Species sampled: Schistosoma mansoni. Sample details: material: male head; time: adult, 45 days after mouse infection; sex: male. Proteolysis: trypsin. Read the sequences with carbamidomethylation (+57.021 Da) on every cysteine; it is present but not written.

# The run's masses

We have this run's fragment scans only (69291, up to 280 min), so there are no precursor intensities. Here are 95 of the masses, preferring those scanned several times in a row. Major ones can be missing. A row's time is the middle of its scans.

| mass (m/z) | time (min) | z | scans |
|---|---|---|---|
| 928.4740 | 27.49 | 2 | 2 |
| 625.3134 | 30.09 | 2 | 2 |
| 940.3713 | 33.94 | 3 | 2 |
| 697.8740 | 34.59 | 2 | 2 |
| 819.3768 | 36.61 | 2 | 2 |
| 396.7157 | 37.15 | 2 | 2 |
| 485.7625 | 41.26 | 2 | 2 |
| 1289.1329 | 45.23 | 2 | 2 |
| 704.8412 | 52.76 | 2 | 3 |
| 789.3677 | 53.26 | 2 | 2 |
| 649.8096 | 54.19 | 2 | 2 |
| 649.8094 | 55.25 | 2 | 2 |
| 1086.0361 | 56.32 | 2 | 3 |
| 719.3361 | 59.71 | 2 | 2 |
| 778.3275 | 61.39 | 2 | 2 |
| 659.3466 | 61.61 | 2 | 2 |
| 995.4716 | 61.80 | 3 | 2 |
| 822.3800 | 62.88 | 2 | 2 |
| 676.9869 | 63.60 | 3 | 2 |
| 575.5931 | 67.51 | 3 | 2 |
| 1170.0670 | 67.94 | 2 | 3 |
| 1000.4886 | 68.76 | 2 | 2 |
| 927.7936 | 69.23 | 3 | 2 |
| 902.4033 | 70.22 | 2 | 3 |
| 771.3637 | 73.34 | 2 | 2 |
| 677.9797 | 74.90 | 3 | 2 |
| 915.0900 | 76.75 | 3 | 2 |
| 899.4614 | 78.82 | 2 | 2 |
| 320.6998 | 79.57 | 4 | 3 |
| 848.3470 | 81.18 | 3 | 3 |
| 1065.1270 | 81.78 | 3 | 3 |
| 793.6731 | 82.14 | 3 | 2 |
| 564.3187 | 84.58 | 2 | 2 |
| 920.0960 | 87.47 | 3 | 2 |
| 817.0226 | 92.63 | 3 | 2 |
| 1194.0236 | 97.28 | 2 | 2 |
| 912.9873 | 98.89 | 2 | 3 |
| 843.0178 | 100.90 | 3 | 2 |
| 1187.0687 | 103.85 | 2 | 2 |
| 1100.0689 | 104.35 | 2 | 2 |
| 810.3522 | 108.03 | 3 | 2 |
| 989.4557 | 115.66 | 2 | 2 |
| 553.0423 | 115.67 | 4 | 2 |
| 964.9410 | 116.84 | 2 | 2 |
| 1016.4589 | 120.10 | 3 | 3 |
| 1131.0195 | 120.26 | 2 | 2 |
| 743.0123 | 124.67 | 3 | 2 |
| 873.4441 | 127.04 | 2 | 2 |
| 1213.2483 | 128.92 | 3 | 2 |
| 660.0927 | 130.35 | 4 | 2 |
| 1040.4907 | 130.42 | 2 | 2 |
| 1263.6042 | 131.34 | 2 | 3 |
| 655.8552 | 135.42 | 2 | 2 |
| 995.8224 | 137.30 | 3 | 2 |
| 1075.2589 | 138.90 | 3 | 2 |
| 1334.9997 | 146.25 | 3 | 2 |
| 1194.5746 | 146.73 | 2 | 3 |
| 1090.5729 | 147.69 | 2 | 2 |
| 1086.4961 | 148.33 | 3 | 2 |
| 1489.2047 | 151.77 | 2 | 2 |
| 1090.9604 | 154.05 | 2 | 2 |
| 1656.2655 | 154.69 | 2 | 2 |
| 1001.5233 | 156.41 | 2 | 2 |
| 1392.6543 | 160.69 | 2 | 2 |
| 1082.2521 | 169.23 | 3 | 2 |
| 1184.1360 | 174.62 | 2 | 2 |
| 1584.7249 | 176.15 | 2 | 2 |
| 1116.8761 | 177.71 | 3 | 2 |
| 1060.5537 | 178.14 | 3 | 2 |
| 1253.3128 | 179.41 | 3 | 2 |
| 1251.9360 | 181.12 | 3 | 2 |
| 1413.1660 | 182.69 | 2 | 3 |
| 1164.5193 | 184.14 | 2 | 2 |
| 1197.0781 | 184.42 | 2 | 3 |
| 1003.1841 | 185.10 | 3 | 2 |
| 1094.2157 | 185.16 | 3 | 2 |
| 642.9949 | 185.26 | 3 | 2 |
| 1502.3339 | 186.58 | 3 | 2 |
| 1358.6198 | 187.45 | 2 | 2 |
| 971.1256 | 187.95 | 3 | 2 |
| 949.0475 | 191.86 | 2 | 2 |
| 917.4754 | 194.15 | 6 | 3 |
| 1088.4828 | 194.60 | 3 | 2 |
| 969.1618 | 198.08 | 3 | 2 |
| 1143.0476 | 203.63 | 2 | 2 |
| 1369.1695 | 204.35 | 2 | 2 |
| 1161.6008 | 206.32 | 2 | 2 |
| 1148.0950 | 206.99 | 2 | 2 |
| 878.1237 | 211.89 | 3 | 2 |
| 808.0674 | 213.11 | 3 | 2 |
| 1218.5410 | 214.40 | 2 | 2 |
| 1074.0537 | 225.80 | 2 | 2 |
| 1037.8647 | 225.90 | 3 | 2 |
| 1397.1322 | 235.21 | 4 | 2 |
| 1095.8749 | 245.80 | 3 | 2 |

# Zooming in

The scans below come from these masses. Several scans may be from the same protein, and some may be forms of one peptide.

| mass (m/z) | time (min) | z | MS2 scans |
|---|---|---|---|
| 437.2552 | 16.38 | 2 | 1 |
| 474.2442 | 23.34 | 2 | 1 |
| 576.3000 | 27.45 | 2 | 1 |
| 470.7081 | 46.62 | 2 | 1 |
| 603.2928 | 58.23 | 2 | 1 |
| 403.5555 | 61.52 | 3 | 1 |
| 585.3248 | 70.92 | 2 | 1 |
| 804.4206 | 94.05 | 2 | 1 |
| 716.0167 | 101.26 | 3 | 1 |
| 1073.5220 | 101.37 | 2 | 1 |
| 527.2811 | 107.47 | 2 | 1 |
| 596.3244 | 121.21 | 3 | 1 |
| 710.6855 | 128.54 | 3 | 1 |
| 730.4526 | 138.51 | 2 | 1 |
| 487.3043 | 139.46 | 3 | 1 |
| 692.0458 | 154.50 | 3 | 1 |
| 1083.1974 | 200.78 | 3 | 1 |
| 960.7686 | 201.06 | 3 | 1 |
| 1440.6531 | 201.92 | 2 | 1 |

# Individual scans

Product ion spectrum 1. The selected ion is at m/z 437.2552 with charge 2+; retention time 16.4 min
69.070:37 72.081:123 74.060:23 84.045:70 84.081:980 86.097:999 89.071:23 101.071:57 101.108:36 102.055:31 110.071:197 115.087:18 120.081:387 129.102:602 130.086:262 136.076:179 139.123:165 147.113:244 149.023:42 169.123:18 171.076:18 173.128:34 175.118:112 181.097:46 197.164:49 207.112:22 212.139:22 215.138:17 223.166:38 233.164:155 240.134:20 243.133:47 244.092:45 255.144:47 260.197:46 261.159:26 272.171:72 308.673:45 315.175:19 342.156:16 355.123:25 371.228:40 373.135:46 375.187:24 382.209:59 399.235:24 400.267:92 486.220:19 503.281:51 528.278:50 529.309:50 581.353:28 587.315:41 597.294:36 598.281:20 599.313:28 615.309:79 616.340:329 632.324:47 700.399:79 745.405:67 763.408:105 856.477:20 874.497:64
Match: KLEDQIK
Confidence in the match: medium, 65%
Next best: something else - very low, 35%
Ion assignments: {"imm(E-H2O)": 84.045, "imm(K-NH3)": 84.081, "imm(L/I)": 86.097, "imm(Q)": 101.071, "a1+": 101.108, "imm(E)": 102.055, "y1-H2O+": 129.102, "y1-NH3+": 130.086, "y1+": 147.113, "y2+": 260.197, "internal EDQ-H2O": 355.123, "b3+": 371.228, "internal EDQ": 373.135, "internal LEDQ": 486.220, "y4+": 503.281, "y5+": 632.324, "y6+": 745.405}

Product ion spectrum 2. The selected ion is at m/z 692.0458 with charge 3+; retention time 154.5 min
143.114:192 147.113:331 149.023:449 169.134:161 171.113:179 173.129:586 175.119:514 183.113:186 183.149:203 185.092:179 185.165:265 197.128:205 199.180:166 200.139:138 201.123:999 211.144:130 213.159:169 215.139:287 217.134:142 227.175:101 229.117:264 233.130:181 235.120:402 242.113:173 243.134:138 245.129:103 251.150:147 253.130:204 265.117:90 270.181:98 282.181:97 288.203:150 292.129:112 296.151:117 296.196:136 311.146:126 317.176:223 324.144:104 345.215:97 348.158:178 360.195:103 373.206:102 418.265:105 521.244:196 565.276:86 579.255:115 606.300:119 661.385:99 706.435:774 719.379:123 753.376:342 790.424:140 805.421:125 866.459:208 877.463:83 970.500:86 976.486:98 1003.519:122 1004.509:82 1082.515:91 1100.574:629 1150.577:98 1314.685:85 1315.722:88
Match: SLM[+15.9949]LVTVLTPHIGYDLSAK
Confidence in the match: high, 99%
Next best: none
Ion assignments: {"y1+": 147.113, "a2+": 173.129, "b2-H2O+": 183.113, "y2-H2O+": 200.139, "b2+": 201.123, "b3+": 348.158, "internal M[+15.9949]LV": 360.195, "y4+": 418.265, "b12++": 661.385, "y7+": 753.376, "y8+": 866.459, "y9+": 1003.519, "y10+": 1100.574}

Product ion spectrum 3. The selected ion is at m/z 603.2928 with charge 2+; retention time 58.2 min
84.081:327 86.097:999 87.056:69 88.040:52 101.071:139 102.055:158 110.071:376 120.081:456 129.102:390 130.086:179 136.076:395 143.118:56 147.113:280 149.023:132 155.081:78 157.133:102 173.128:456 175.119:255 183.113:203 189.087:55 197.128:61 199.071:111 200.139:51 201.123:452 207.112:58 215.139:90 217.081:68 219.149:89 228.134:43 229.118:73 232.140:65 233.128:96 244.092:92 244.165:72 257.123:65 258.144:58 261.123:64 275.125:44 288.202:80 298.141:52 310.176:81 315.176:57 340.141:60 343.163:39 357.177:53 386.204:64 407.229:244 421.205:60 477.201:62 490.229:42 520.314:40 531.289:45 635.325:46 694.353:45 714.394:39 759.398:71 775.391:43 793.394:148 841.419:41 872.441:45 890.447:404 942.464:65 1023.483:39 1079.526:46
Match: DTVPGTNAFQR
Confidence in the match: fairly high, 90%
Next best: none
Ion assignments: {"imm(N)": 87.056, "a1+": 88.040, "imm(Q)": 101.071, "imm(F)": 120.081, "y1+": 175.119, "a2+": 189.087, "b2-H2O+": 199.071, "b2+": 217.081, "b3-H2O+": 298.141, "y5+": 635.325, "y7-H2O+": 775.391, "y7+": 793.394, "y8-H2O+": 872.441, "y8+": 890.447}

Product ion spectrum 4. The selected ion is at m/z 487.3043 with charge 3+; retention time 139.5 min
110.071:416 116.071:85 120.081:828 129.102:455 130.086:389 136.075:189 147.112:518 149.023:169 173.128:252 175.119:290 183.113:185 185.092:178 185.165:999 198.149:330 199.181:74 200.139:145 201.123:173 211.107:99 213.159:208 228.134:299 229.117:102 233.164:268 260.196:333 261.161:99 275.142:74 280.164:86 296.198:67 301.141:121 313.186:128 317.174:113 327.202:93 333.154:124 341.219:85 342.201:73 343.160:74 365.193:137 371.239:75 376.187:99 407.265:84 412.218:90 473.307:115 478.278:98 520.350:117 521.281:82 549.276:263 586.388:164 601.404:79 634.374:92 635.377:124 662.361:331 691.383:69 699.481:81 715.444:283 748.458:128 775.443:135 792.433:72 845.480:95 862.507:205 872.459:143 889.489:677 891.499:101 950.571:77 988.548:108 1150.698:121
Match: VLPSLNHLINVLK
Confidence in the match: high, 99%
Next best: none
Ion assignments: {"imm(H)": 110.071, "y1-H2O+": 129.102, "y1-NH3+": 130.086, "y1+": 147.112, "a2+": 185.165, "b2+": 213.159, "y2+": 260.196, "internal INV": 327.202, "internal LIN": 341.219, "internal LNH": 365.193, "internal PSLN": 412.218, "y4+": 473.307, "internal LNHL": 478.278, "internal PSLNH": 549.276, "y5+": 586.388, "internal PSLNHL": 662.361, "y6+": 699.481, "y8+": 950.571, "y10+": 1150.698}

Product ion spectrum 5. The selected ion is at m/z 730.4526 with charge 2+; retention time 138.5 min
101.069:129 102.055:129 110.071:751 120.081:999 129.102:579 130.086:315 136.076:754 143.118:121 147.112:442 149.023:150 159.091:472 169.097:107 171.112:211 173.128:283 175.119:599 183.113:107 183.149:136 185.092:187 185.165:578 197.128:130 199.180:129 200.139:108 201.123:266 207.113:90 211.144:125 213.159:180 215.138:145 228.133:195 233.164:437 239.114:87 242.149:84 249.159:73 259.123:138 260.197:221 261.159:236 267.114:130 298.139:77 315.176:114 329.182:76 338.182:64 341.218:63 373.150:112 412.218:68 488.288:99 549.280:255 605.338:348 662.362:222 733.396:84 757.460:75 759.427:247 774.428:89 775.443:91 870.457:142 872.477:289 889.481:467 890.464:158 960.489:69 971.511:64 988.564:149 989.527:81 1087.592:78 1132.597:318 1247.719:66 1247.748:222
The same neutral mass as scan 4, in a different charge state. Recurring here: scan 4's b2+, y1+ and y2+.
Match: VLPSLNHLINVLK
Confidence in the match: fairly high, 90%
Next best: none
Ion assignments: {"imm(H)": 110.071, "y1-H2O+": 129.102, "y1-NH3+": 130.086, "y1+": 147.112, "a2+": 185.165, "b2+": 213.159, "y2+": 260.197, "y11+": 1247.748}

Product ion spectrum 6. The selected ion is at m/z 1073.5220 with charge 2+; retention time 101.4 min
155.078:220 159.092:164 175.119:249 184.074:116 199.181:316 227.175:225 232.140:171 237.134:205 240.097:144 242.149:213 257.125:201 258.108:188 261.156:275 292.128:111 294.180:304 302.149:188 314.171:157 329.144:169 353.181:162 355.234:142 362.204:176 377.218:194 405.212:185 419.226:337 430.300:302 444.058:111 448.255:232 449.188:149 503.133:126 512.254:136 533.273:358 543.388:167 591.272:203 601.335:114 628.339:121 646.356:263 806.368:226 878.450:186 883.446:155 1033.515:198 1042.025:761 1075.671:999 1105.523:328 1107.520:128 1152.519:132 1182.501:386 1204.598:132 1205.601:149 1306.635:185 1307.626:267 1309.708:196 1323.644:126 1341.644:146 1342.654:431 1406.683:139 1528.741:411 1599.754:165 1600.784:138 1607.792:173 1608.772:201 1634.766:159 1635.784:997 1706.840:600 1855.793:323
Match: ILQEAWHVGRDEAEAM[+15.9949]FK
Confidence in the match: fairly high, 90%
Next best: none
Ion assignments: {"imm(W)": 159.092, "a2+": 199.181, "b2+": 227.175, "y2+": 294.180, "b3+": 355.234, "y3-CH4SO+": 377.218, "y4-CH4SO+": 448.255, "y4+": 512.254, "b7+": 878.450, "y10-CH4SO+": 1105.523, "y11-CH4SO+": 1204.598, "y11-CH4SO+ isotope": 1205.601, "y12-CH4SO+": 1341.644}
Further peaks fit a co-eluting peptide: IIPGFM[+15.9949]CQGGDFTNGDGTGGK, 2+, precursor 1072.97. Ions: y3+ 261.156, y4+ 362.204, y5+ 419.226, y7+ 591.272, y9+ 806.368, y13+ 1182.501

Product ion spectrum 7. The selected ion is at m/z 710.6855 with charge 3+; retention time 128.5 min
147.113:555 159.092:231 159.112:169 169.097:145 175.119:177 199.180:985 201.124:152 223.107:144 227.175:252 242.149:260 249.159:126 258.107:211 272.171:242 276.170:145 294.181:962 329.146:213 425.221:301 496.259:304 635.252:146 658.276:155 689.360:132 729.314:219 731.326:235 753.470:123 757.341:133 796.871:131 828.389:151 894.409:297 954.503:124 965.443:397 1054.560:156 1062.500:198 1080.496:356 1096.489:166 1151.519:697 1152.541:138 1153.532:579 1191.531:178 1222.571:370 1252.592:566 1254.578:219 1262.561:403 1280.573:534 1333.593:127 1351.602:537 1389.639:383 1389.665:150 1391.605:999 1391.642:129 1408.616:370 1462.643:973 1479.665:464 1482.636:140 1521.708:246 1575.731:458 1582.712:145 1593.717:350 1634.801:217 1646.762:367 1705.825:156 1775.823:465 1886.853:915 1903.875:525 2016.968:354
Compared with scan 6, the neutral mass is about 15.99 Da lighter. Shared peaks include scan 6's b2+ and y2+. Moved by the same mass: that scan's y4+ to 496.259.
Match: ILQEAWHVGRDEAEAMFK
Confidence in the match: high, 99%
Next best: none
Ion assignments: {"y1+": 147.113, "imm(W)": 159.092, "a2+": 199.180, "b2+": 227.175, "internal LQ": 242.149, "internal QE": 258.107, "y2-H2O+": 276.170, "y2+": 294.181, "internal QEA": 329.146, "y3+": 425.221, "y4+": 496.259, "y10+": 1153.532, "y11+": 1252.592, "y12+": 1389.665, "y13+": 1575.731, "b14+": 1634.801, "y14+": 1646.762, "b15+": 1705.825, "y15+": 1775.823, "y16-NH3+": 1886.853, "y16+": 1903.875, "y17+": 2016.968}

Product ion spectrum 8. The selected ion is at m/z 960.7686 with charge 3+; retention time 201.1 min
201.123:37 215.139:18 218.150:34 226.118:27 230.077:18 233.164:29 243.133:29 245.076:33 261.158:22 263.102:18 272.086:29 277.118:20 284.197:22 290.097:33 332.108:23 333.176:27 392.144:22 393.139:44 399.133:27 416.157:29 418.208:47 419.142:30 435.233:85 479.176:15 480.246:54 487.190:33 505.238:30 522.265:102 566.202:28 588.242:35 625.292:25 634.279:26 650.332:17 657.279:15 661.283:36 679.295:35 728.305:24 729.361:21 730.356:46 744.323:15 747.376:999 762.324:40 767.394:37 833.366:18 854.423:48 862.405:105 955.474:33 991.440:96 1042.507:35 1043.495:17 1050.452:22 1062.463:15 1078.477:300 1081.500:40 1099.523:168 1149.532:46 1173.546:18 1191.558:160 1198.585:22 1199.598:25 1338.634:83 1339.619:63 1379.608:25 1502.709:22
Match: ISSDEFLTAWNDYFLSEDPQSPYR
Confidence in the match: high, 99%
Next best: none
Ion assignments: {"b2+": 201.123, "internal LT": 215.139, "internal PQ": 226.118, "internal ND": 230.077, "internal FL-CO": 233.164, "internal DE": 245.076, "internal FL": 261.158, "internal SSD-H2O": 272.086, "internal EF": 277.118, "internal SSD": 290.097, "internal SDE": 332.108, "internal DEF": 392.144, "internal NDY": 393.139, "internal WND": 416.157, "y3-NH3+": 418.208, "internal SSDE": 419.142, "y3+": 435.233, "internal SDEF": 479.176, "internal AWND": 487.190, "y4-NH3+": 505.238, "y4+": 522.265, "y5+": 650.332, "b6-H2O+": 661.283, "b6+": 679.295, "y6-H2O+": 729.361, "y6-NH3+": 730.356, "y6+": 747.376, "y7+": 862.405, "y8+": 991.440, "y9+": 1078.477, "y10-H2O+": 1173.546, "y10+": 1191.558, "y11+": 1338.634, "b12+": 1379.608}

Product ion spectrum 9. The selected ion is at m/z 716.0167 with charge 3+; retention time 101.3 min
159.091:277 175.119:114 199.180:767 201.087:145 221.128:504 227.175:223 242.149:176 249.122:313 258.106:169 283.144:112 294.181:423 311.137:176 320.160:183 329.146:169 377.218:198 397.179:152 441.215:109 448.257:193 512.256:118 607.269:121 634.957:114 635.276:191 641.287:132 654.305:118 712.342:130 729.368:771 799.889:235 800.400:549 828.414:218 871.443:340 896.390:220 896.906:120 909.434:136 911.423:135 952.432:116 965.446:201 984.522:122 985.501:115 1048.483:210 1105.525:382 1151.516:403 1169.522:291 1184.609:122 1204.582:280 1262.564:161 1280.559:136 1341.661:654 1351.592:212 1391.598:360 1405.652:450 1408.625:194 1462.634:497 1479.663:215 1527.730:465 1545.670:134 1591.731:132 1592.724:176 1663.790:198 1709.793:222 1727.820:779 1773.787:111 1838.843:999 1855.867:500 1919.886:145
Same neutral mass as scan 6, at another charge and at about the same time. Shared peaks include scan 6's b2+, y2+ and y4+.
Match: ILQEAWHVGRDEAEAM[+15.9949]FK
Confidence in the match: high, 99%
Next best: none
Ion assignments: {"imm(W)": 159.091, "a2+": 199.180, "b2+": 227.175, "y2+": 294.181, "internal QEA-H2O": 311.137, "internal QEA": 329.146, "y3-CH4SO+": 377.218, "y3+": 441.215, "y4-CH4SO+": 448.257, "y4+": 512.256, "y5+": 641.287, "y6+": 712.342, "y10-CH4SO+": 1105.525, "y10-H2O+": 1151.516, "y10+": 1169.522, "y12-CH4SO+": 1341.661, "y12+": 1405.652, "y13-CH4SO+": 1527.730, "y13+": 1591.731, "y13+ isotope": 1592.724, "y15-CH4SO+": 1727.820, "y15-H2O+": 1773.787, "y16-CH4SO+": 1855.867, "y16+": 1919.886}
Further peaks fit a co-eluting peptide: TFAELAAPNGQWK, 2+, precursor 716.86. Ions: b2+ 249.122, b3+ 320.160, y6+ 729.368, y7+ 800.400, y8+ 871.443, y9+ 984.522, y11+ 1184.609

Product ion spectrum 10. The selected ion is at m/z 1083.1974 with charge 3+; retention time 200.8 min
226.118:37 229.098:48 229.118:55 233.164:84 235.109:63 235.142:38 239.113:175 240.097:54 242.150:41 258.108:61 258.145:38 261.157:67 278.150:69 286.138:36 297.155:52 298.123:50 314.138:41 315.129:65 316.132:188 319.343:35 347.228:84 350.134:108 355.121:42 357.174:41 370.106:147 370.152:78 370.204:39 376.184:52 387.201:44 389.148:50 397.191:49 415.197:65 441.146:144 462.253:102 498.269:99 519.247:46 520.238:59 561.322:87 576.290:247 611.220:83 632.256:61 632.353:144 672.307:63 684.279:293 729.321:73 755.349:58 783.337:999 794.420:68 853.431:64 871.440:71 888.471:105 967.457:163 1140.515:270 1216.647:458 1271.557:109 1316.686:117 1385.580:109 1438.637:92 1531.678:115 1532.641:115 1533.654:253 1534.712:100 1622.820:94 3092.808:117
Match: THMQDAVPMSVGQELSGYVSQLQQAVDSIK picked at isotope +1
Confidence in the match: fairly high, 85%
Next best: something else - very low, 15%
Ion assignments: {"b2+": 239.113, "internal LSG": 258.145, "internal DAV": 286.138, "internal QDA": 315.129, "internal PMS": 316.132, "y3+": 347.228, "b3+": 370.152, "internal QLQ": 370.204, "internal VPMS": 415.197, "y4+": 462.253, "y5+": 561.322, "y6+": 632.353, "b6+": 684.279, "a7+": 755.349, "b7+": 783.337, "y8-NH3+": 871.440, "y8+": 888.471, "y11+": 1216.647, "y15+": 1622.820}

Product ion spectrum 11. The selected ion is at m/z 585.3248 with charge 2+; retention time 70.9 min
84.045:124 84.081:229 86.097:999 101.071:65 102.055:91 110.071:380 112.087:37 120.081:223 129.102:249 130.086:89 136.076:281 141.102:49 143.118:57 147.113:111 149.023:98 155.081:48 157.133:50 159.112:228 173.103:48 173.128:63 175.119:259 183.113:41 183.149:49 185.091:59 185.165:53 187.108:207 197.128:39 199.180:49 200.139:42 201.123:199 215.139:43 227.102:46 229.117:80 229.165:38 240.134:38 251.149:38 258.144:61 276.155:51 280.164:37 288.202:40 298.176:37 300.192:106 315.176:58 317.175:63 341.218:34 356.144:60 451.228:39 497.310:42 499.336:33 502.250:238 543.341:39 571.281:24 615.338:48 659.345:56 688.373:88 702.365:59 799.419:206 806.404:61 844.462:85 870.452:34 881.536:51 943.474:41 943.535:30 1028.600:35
Match: SVLAPSLPEEK
Confidence in the match: high, 99%
Next best: none
Ion assignments: {"imm(E-H2O)": 84.045, "imm(K-NH3)": 84.081, "imm(L/I)": 86.097, "imm(E)": 102.055, "y1-H2O+": 129.102, "y1-NH3+": 130.086, "y1+": 147.113, "a2+": 159.112, "b2+": 187.108, "y2-H2O+": 258.144, "y2+": 276.155, "internal PSL-H2O": 280.164, "internal PSL": 298.176, "b3+": 300.192, "internal PEE": 356.144, "y4+": 502.250, "y5+": 615.338, "y6+": 702.365, "y7+": 799.419, "y8+": 870.452}

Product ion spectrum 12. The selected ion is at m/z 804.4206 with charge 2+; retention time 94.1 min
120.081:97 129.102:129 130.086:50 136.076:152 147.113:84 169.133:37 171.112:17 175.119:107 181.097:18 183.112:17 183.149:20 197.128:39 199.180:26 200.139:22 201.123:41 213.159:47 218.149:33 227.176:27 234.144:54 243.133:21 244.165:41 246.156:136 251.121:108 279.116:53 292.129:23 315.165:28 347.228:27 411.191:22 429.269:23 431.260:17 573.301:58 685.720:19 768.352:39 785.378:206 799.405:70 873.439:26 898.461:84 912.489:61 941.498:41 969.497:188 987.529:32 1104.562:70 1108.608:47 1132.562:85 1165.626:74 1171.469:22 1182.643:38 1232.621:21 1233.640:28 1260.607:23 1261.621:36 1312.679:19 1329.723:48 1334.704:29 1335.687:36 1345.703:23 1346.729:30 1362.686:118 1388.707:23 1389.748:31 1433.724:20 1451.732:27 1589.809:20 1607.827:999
Match: MFFGPVISRPTEAR
Confidence in the match: fairly high, 90%
Next best: none
Ion assignments: {"imm(F)": 120.081, "y1+": 175.119, "y2+": 246.156, "a2+": 251.121, "b2+": 279.116, "y5+": 573.301, "y7-NH3+": 799.405, "y8-NH3+": 912.489, "y10-NH3+": 1108.608, "y11-NH3+": 1165.626, "b11+": 1233.640, "y12+": 1329.723, "b12+": 1362.686, "b13+": 1433.724, "p+": 1607.827}

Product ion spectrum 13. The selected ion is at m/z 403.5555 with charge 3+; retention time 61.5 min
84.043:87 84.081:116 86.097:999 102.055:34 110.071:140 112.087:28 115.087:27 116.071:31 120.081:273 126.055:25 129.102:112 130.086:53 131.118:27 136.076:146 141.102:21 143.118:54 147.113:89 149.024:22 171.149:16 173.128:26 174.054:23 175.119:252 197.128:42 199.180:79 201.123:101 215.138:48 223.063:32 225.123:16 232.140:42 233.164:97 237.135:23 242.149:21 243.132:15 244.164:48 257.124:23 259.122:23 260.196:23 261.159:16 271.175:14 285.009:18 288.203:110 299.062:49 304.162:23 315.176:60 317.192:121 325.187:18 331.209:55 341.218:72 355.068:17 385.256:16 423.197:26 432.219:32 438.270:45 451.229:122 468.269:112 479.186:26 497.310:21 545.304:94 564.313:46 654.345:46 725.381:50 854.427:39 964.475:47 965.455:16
Compared with scan 7, the neutral mass is about 921.39 Da lighter. Moved by the same mass: that scan's y10+ to 232.140 (y2+ here), y11+ to 331.209 (y3+ here), y12+ to 468.269 (y4+ here), y13+ to 654.345 (y5+ here), y14+ to 725.381 (y6+ here).
Match: ILQEAWHVGR
Confidence in the match: high, 99%
Next best: none
Ion assignments: {"imm(E-H2O)": 84.043, "imm(L/I)": 86.097, "imm(E)": 102.055, "imm(H)": 110.071, "imm(R-NH3)": 112.087, "y1+": 175.119, "a2+": 199.180, "y2+": 232.140, "internal HV": 237.135, "internal LQ": 242.149, "y3+": 331.209, "y4+": 468.269, "y5+": 654.345, "y6+": 725.381, "y7+": 854.427, "y8-H2O+": 964.475, "y8-NH3+": 965.455}

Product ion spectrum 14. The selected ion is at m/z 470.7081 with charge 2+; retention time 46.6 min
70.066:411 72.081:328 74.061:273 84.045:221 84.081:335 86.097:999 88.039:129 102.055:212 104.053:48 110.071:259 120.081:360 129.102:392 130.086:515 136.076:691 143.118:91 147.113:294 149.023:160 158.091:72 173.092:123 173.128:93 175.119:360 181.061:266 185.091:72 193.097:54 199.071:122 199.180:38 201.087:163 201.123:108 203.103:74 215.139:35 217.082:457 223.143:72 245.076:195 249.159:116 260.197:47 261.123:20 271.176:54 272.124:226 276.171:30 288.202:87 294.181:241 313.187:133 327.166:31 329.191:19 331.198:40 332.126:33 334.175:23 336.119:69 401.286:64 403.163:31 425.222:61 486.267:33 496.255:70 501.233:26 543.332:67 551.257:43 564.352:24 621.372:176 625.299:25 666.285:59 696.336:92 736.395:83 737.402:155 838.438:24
Against scan 7, this peptide measures about 1189.63 Da lighter. Shared peaks include that scan's y1+, y2+, y3+ and y4+.
Match: DEAEAMFK
Confidence in the match: high, 99%
Next best: none
Ion assignments: {"imm(E-H2O)": 84.045, "imm(K-NH3)": 84.081, "a1+": 88.039, "imm(E)": 102.055, "imm(M)": 104.053, "imm(F)": 120.081, "y1-H2O+": 129.102, "y1-NH3+": 130.086, "y1+": 147.113, "a2+": 217.082, "b2+": 245.076, "internal AEA": 272.124, "y2-H2O+": 276.171, "y2+": 294.181, "internal EAM": 332.126, "internal AEAM": 403.163, "y3+": 425.222, "y4+": 496.255, "y5+": 625.299, "y6+": 696.336}
Further peaks fit a co-eluting peptide: TTDGYLLR, 2+, precursor 469.75. Ions: y1+ 175.119, b2+ 203.103, y2+ 288.202, y3+ 401.286, y4+ 564.352, y5+ 621.372, y6+ 736.395

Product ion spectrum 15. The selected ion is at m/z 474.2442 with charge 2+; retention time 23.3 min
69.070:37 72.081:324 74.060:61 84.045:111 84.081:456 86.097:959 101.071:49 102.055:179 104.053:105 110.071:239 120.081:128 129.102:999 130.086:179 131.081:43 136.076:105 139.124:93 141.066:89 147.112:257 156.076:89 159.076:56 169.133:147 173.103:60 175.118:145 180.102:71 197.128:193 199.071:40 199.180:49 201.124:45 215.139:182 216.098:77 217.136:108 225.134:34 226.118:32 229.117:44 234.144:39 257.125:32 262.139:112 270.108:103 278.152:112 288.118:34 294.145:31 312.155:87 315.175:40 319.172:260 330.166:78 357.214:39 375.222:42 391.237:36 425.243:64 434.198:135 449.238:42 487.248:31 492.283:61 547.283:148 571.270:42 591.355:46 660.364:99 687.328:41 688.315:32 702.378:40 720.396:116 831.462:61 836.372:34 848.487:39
Match: ASELIDGSR
Confidence in the match: high, 99%
Next best: none
Ion assignments: {"imm(E-H2O)": 84.045, "imm(L/I)": 86.097, "imm(E)": 102.055, "a2+": 131.081, "b2-H2O+": 141.066, "b2+": 159.076, "y1+": 175.118, "b3-H2O+": 270.108, "b3+": 288.118, "internal SEL-H2O": 312.155, "y3+": 319.172, "internal SEL": 330.166, "y4+": 434.198, "y5+": 547.283, "y6+": 660.364}

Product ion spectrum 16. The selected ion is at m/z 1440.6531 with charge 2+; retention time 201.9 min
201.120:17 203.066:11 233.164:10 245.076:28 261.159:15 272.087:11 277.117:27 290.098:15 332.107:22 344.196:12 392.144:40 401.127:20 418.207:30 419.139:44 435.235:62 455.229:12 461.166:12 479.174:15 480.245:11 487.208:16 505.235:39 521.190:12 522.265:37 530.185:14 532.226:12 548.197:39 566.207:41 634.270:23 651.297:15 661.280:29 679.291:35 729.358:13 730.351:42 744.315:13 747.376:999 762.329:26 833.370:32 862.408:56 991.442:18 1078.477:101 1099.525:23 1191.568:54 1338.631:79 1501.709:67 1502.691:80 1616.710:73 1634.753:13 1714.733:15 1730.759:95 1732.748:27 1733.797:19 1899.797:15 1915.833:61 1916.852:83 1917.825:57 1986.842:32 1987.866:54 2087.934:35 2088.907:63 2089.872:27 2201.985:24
The same neutral mass as scan 8, at another charge. Shared peaks include scan 8's y3+, y4+, y6+, y7+, y8+, y9+, y10+ and y11+.
Match: ISSDEFLTAWNDYFLSEDPQSPYR
Confidence in the match: high, 99%
Next best: none
Ion assignments: {"b2+": 201.120, "internal SD": 203.066, "internal FL-CO": 233.164, "internal DE": 245.076, "internal FL": 261.159, "internal SSD-H2O": 272.087, "internal EF": 277.117, "internal SSD": 290.098, "internal SDE": 332.107, "internal DEF": 392.144, "y3-NH3+": 418.207, "internal SSDE": 419.139, "y3+": 435.235, "internal SDEF": 479.174, "y4-NH3+": 505.235, "y4+": 522.265, "b5+": 532.226, "a6+": 651.297, "b6-H2O+": 661.280, "b6+": 679.291, "y6-H2O+": 729.358, "y6-NH3+": 730.351, "y6+": 747.376, "y7+": 862.408, "y8+": 991.442, "y9+": 1078.477, "y10+": 1191.568, "y11+": 1338.631, "y12+": 1501.709, "y13+": 1616.710, "y14+": 1730.759, "y15-NH3+": 1899.797, "y15+": 1916.852, "y16+": 1987.866, "y17+": 2088.907, "y18+": 2201.985}

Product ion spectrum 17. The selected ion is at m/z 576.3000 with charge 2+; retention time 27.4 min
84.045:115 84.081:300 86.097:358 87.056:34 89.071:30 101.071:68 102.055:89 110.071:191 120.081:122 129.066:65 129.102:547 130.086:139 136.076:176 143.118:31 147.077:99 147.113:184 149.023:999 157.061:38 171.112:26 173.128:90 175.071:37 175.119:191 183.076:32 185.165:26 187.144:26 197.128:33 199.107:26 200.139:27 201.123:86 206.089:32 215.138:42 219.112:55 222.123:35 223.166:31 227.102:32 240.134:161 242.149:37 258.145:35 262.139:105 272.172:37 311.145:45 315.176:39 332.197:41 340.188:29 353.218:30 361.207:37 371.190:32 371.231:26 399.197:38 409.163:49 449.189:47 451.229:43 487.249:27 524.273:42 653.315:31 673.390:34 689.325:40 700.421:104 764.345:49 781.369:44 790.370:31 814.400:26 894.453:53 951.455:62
Match: EKIQEYVDK
Confidence in the match: high, 99%
Next best: none
Ion assignments: {"imm(E-H2O)": 84.045, "imm(K-NH3)": 84.081, "imm(L/I)": 86.097, "imm(Q)": 101.071, "a1+": 102.055, "y1-H2O+": 129.102, "y1-NH3+": 130.086, "imm(Y)": 136.076, "y1+": 147.113, "b2-H2O+": 240.134, "b2+": 258.145, "y2+": 262.139, "b3-H2O+": 353.218, "y3+": 361.207, "internal IQE": 371.190, "b3+": 371.231, "y4+": 524.273, "y5+": 653.315, "y6-NH3+": 764.345, "y6+": 781.369, "y7+": 894.453}

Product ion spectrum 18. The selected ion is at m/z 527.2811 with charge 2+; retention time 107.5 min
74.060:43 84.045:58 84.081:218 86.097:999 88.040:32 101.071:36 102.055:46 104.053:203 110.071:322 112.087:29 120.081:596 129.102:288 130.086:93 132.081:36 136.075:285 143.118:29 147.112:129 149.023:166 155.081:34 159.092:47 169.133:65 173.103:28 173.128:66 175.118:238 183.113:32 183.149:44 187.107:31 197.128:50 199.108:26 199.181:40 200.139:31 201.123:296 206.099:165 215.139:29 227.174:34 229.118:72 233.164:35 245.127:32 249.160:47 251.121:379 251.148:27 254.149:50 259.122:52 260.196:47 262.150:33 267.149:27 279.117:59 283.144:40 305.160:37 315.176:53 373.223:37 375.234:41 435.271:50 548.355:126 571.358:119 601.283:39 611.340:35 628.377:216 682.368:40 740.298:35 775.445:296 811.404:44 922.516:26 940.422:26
Compared with scan 12, this peptide measures about 554.28 Da lighter. Shared peaks include that scan's b2+ and y1+. Shifted by that mass: that scan's y12+ to 775.445 (y7+ here).
Match: MFFGPVISR
Confidence in the match: high, 99%
Next best: none
Ion assignments: {"imm(L/I)": 86.097, "imm(M)": 104.053, "imm(R-NH3)": 112.087, "imm(F)": 120.081, "internal GP": 155.081, "internal PV-CO": 169.133, "internal IS-CO": 173.128, "y1+": 175.118, "internal IS-H2O": 183.113, "internal PV": 197.128, "internal IS": 201.123, "y2-NH3+": 245.127, "a2+": 251.121, "internal GPV": 254.149, "y2+": 262.150, "b2+": 279.117, "y3+": 375.234, "y5+": 571.358, "y6+": 628.377, "y7+": 775.445, "y8+": 922.516}

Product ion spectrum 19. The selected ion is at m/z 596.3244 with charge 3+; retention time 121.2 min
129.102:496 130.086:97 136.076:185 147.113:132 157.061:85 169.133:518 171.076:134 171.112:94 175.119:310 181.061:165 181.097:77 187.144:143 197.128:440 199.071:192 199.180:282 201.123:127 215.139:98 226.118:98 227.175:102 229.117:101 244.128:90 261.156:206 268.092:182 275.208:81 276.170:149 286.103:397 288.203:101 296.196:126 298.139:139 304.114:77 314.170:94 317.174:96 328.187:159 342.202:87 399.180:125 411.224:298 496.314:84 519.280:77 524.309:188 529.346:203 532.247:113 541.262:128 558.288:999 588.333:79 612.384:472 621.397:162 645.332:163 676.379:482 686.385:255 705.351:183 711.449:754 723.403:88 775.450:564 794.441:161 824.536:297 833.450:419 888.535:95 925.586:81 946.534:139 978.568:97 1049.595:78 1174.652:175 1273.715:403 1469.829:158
Match: ESTPVVDLIFKPAENK
Confidence in the match: high, 99%
Next best: none
Ion assignments: {"y1-H2O+": 129.102, "y1-NH3+": 130.086, "y1+": 147.113, "b2-H2O+": 199.071, "y2-NH3+": 244.128, "y2+": 261.156, "internal PVV": 296.196, "internal PAE": 298.139, "internal VVD": 314.170, "internal VDL": 328.187, "internal DLI": 342.202, "internal PVVD": 411.224, "internal PVVDL": 524.309, "y5-NH3+": 541.262, "y5+": 558.288, "y6+": 686.385, "y7+": 833.450, "y8+": 946.534, "y10+": 1174.652, "y11+": 1273.715, "y13+": 1469.829}

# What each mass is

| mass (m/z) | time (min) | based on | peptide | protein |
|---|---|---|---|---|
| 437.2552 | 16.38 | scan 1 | KLEDQIK (uncertain) | - |
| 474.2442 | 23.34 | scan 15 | ASELIDGSR | Smp_158240 |
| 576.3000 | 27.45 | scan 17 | EKIQEYVDK | Smp_158240 |
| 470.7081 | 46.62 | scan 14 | DEAEAMFK | EF-hand domain-containing protein (A0A5K4FCA5) |
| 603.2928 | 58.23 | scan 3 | DTVPGTNAFQR | V-type proton ATPase subunit a (A0A3Q0KEU1) |
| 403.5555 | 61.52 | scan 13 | ILQEAWHVGR | EF-hand domain-containing protein (A0A5K4FCA5) |
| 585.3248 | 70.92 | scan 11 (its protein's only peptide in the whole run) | SVLAPSLPEEK | Phosphatidylinositol-glycan biosynthesis class F protein (A0A5K4F2T6) (rests on one peptide) |
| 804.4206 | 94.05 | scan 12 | MFFGPVISRPTEAR | EF-hand domain-containing protein (A0A5K4FCA5) |
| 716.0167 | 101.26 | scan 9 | ILQEAWHVGRDEAEAM[+15.9949]FK | EF-hand domain-containing protein (A0A5K4FCA5) |
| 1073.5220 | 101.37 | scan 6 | ILQEAWHVGRDEAEAM[+15.9949]FK | EF-hand domain-containing protein (A0A5K4FCA5) |
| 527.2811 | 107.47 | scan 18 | MFFGPVISR | EF-hand domain-containing protein (A0A5K4FCA5) |
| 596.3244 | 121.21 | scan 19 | ESTPVVDLIFKPAENK | Smp_158240 |
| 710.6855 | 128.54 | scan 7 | ILQEAWHVGRDEAEAMFK | EF-hand domain-containing protein (A0A5K4FCA5) |
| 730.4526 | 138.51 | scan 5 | VLPSLNHLINVLK | Smp_158240 |
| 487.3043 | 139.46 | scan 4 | VLPSLNHLINVLK | Smp_158240 |
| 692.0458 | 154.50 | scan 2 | SLM[+15.9949]LVTVLTPHIGYDLSAK | Smp_158240 |
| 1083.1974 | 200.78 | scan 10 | THMQDAVPMSVGQELSGYVSQLQQAVDSIK picked at isotope +1 | Smp_158240 |
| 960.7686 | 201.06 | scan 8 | ISSDEFLTAWNDYFLSEDPQSPYR | EF-hand domain-containing protein (A0A5K4FCA5) |
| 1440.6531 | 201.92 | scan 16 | ISSDEFLTAWNDYFLSEDPQSPYR | EF-hand domain-containing protein (A0A5K4FCA5) |

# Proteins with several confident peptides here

- Scans 2, 4, 5, 10, 15, 17 and 19: 6 peptides of Fumarate hydratase (Smp_158240, A0A3Q0KQY7). These scans cover residues 121-129, 167-179, 194-223, 271-286 and 418-445 of its 488 residues.
- Scans 6, 7, 8, 9, 12, 13, 14, 16 and 18: 6 peptides of EF-hand domain-containing protein (A0A5K4FCA5). These scans cover residues 322-339 and 349-386 of its 386 residues.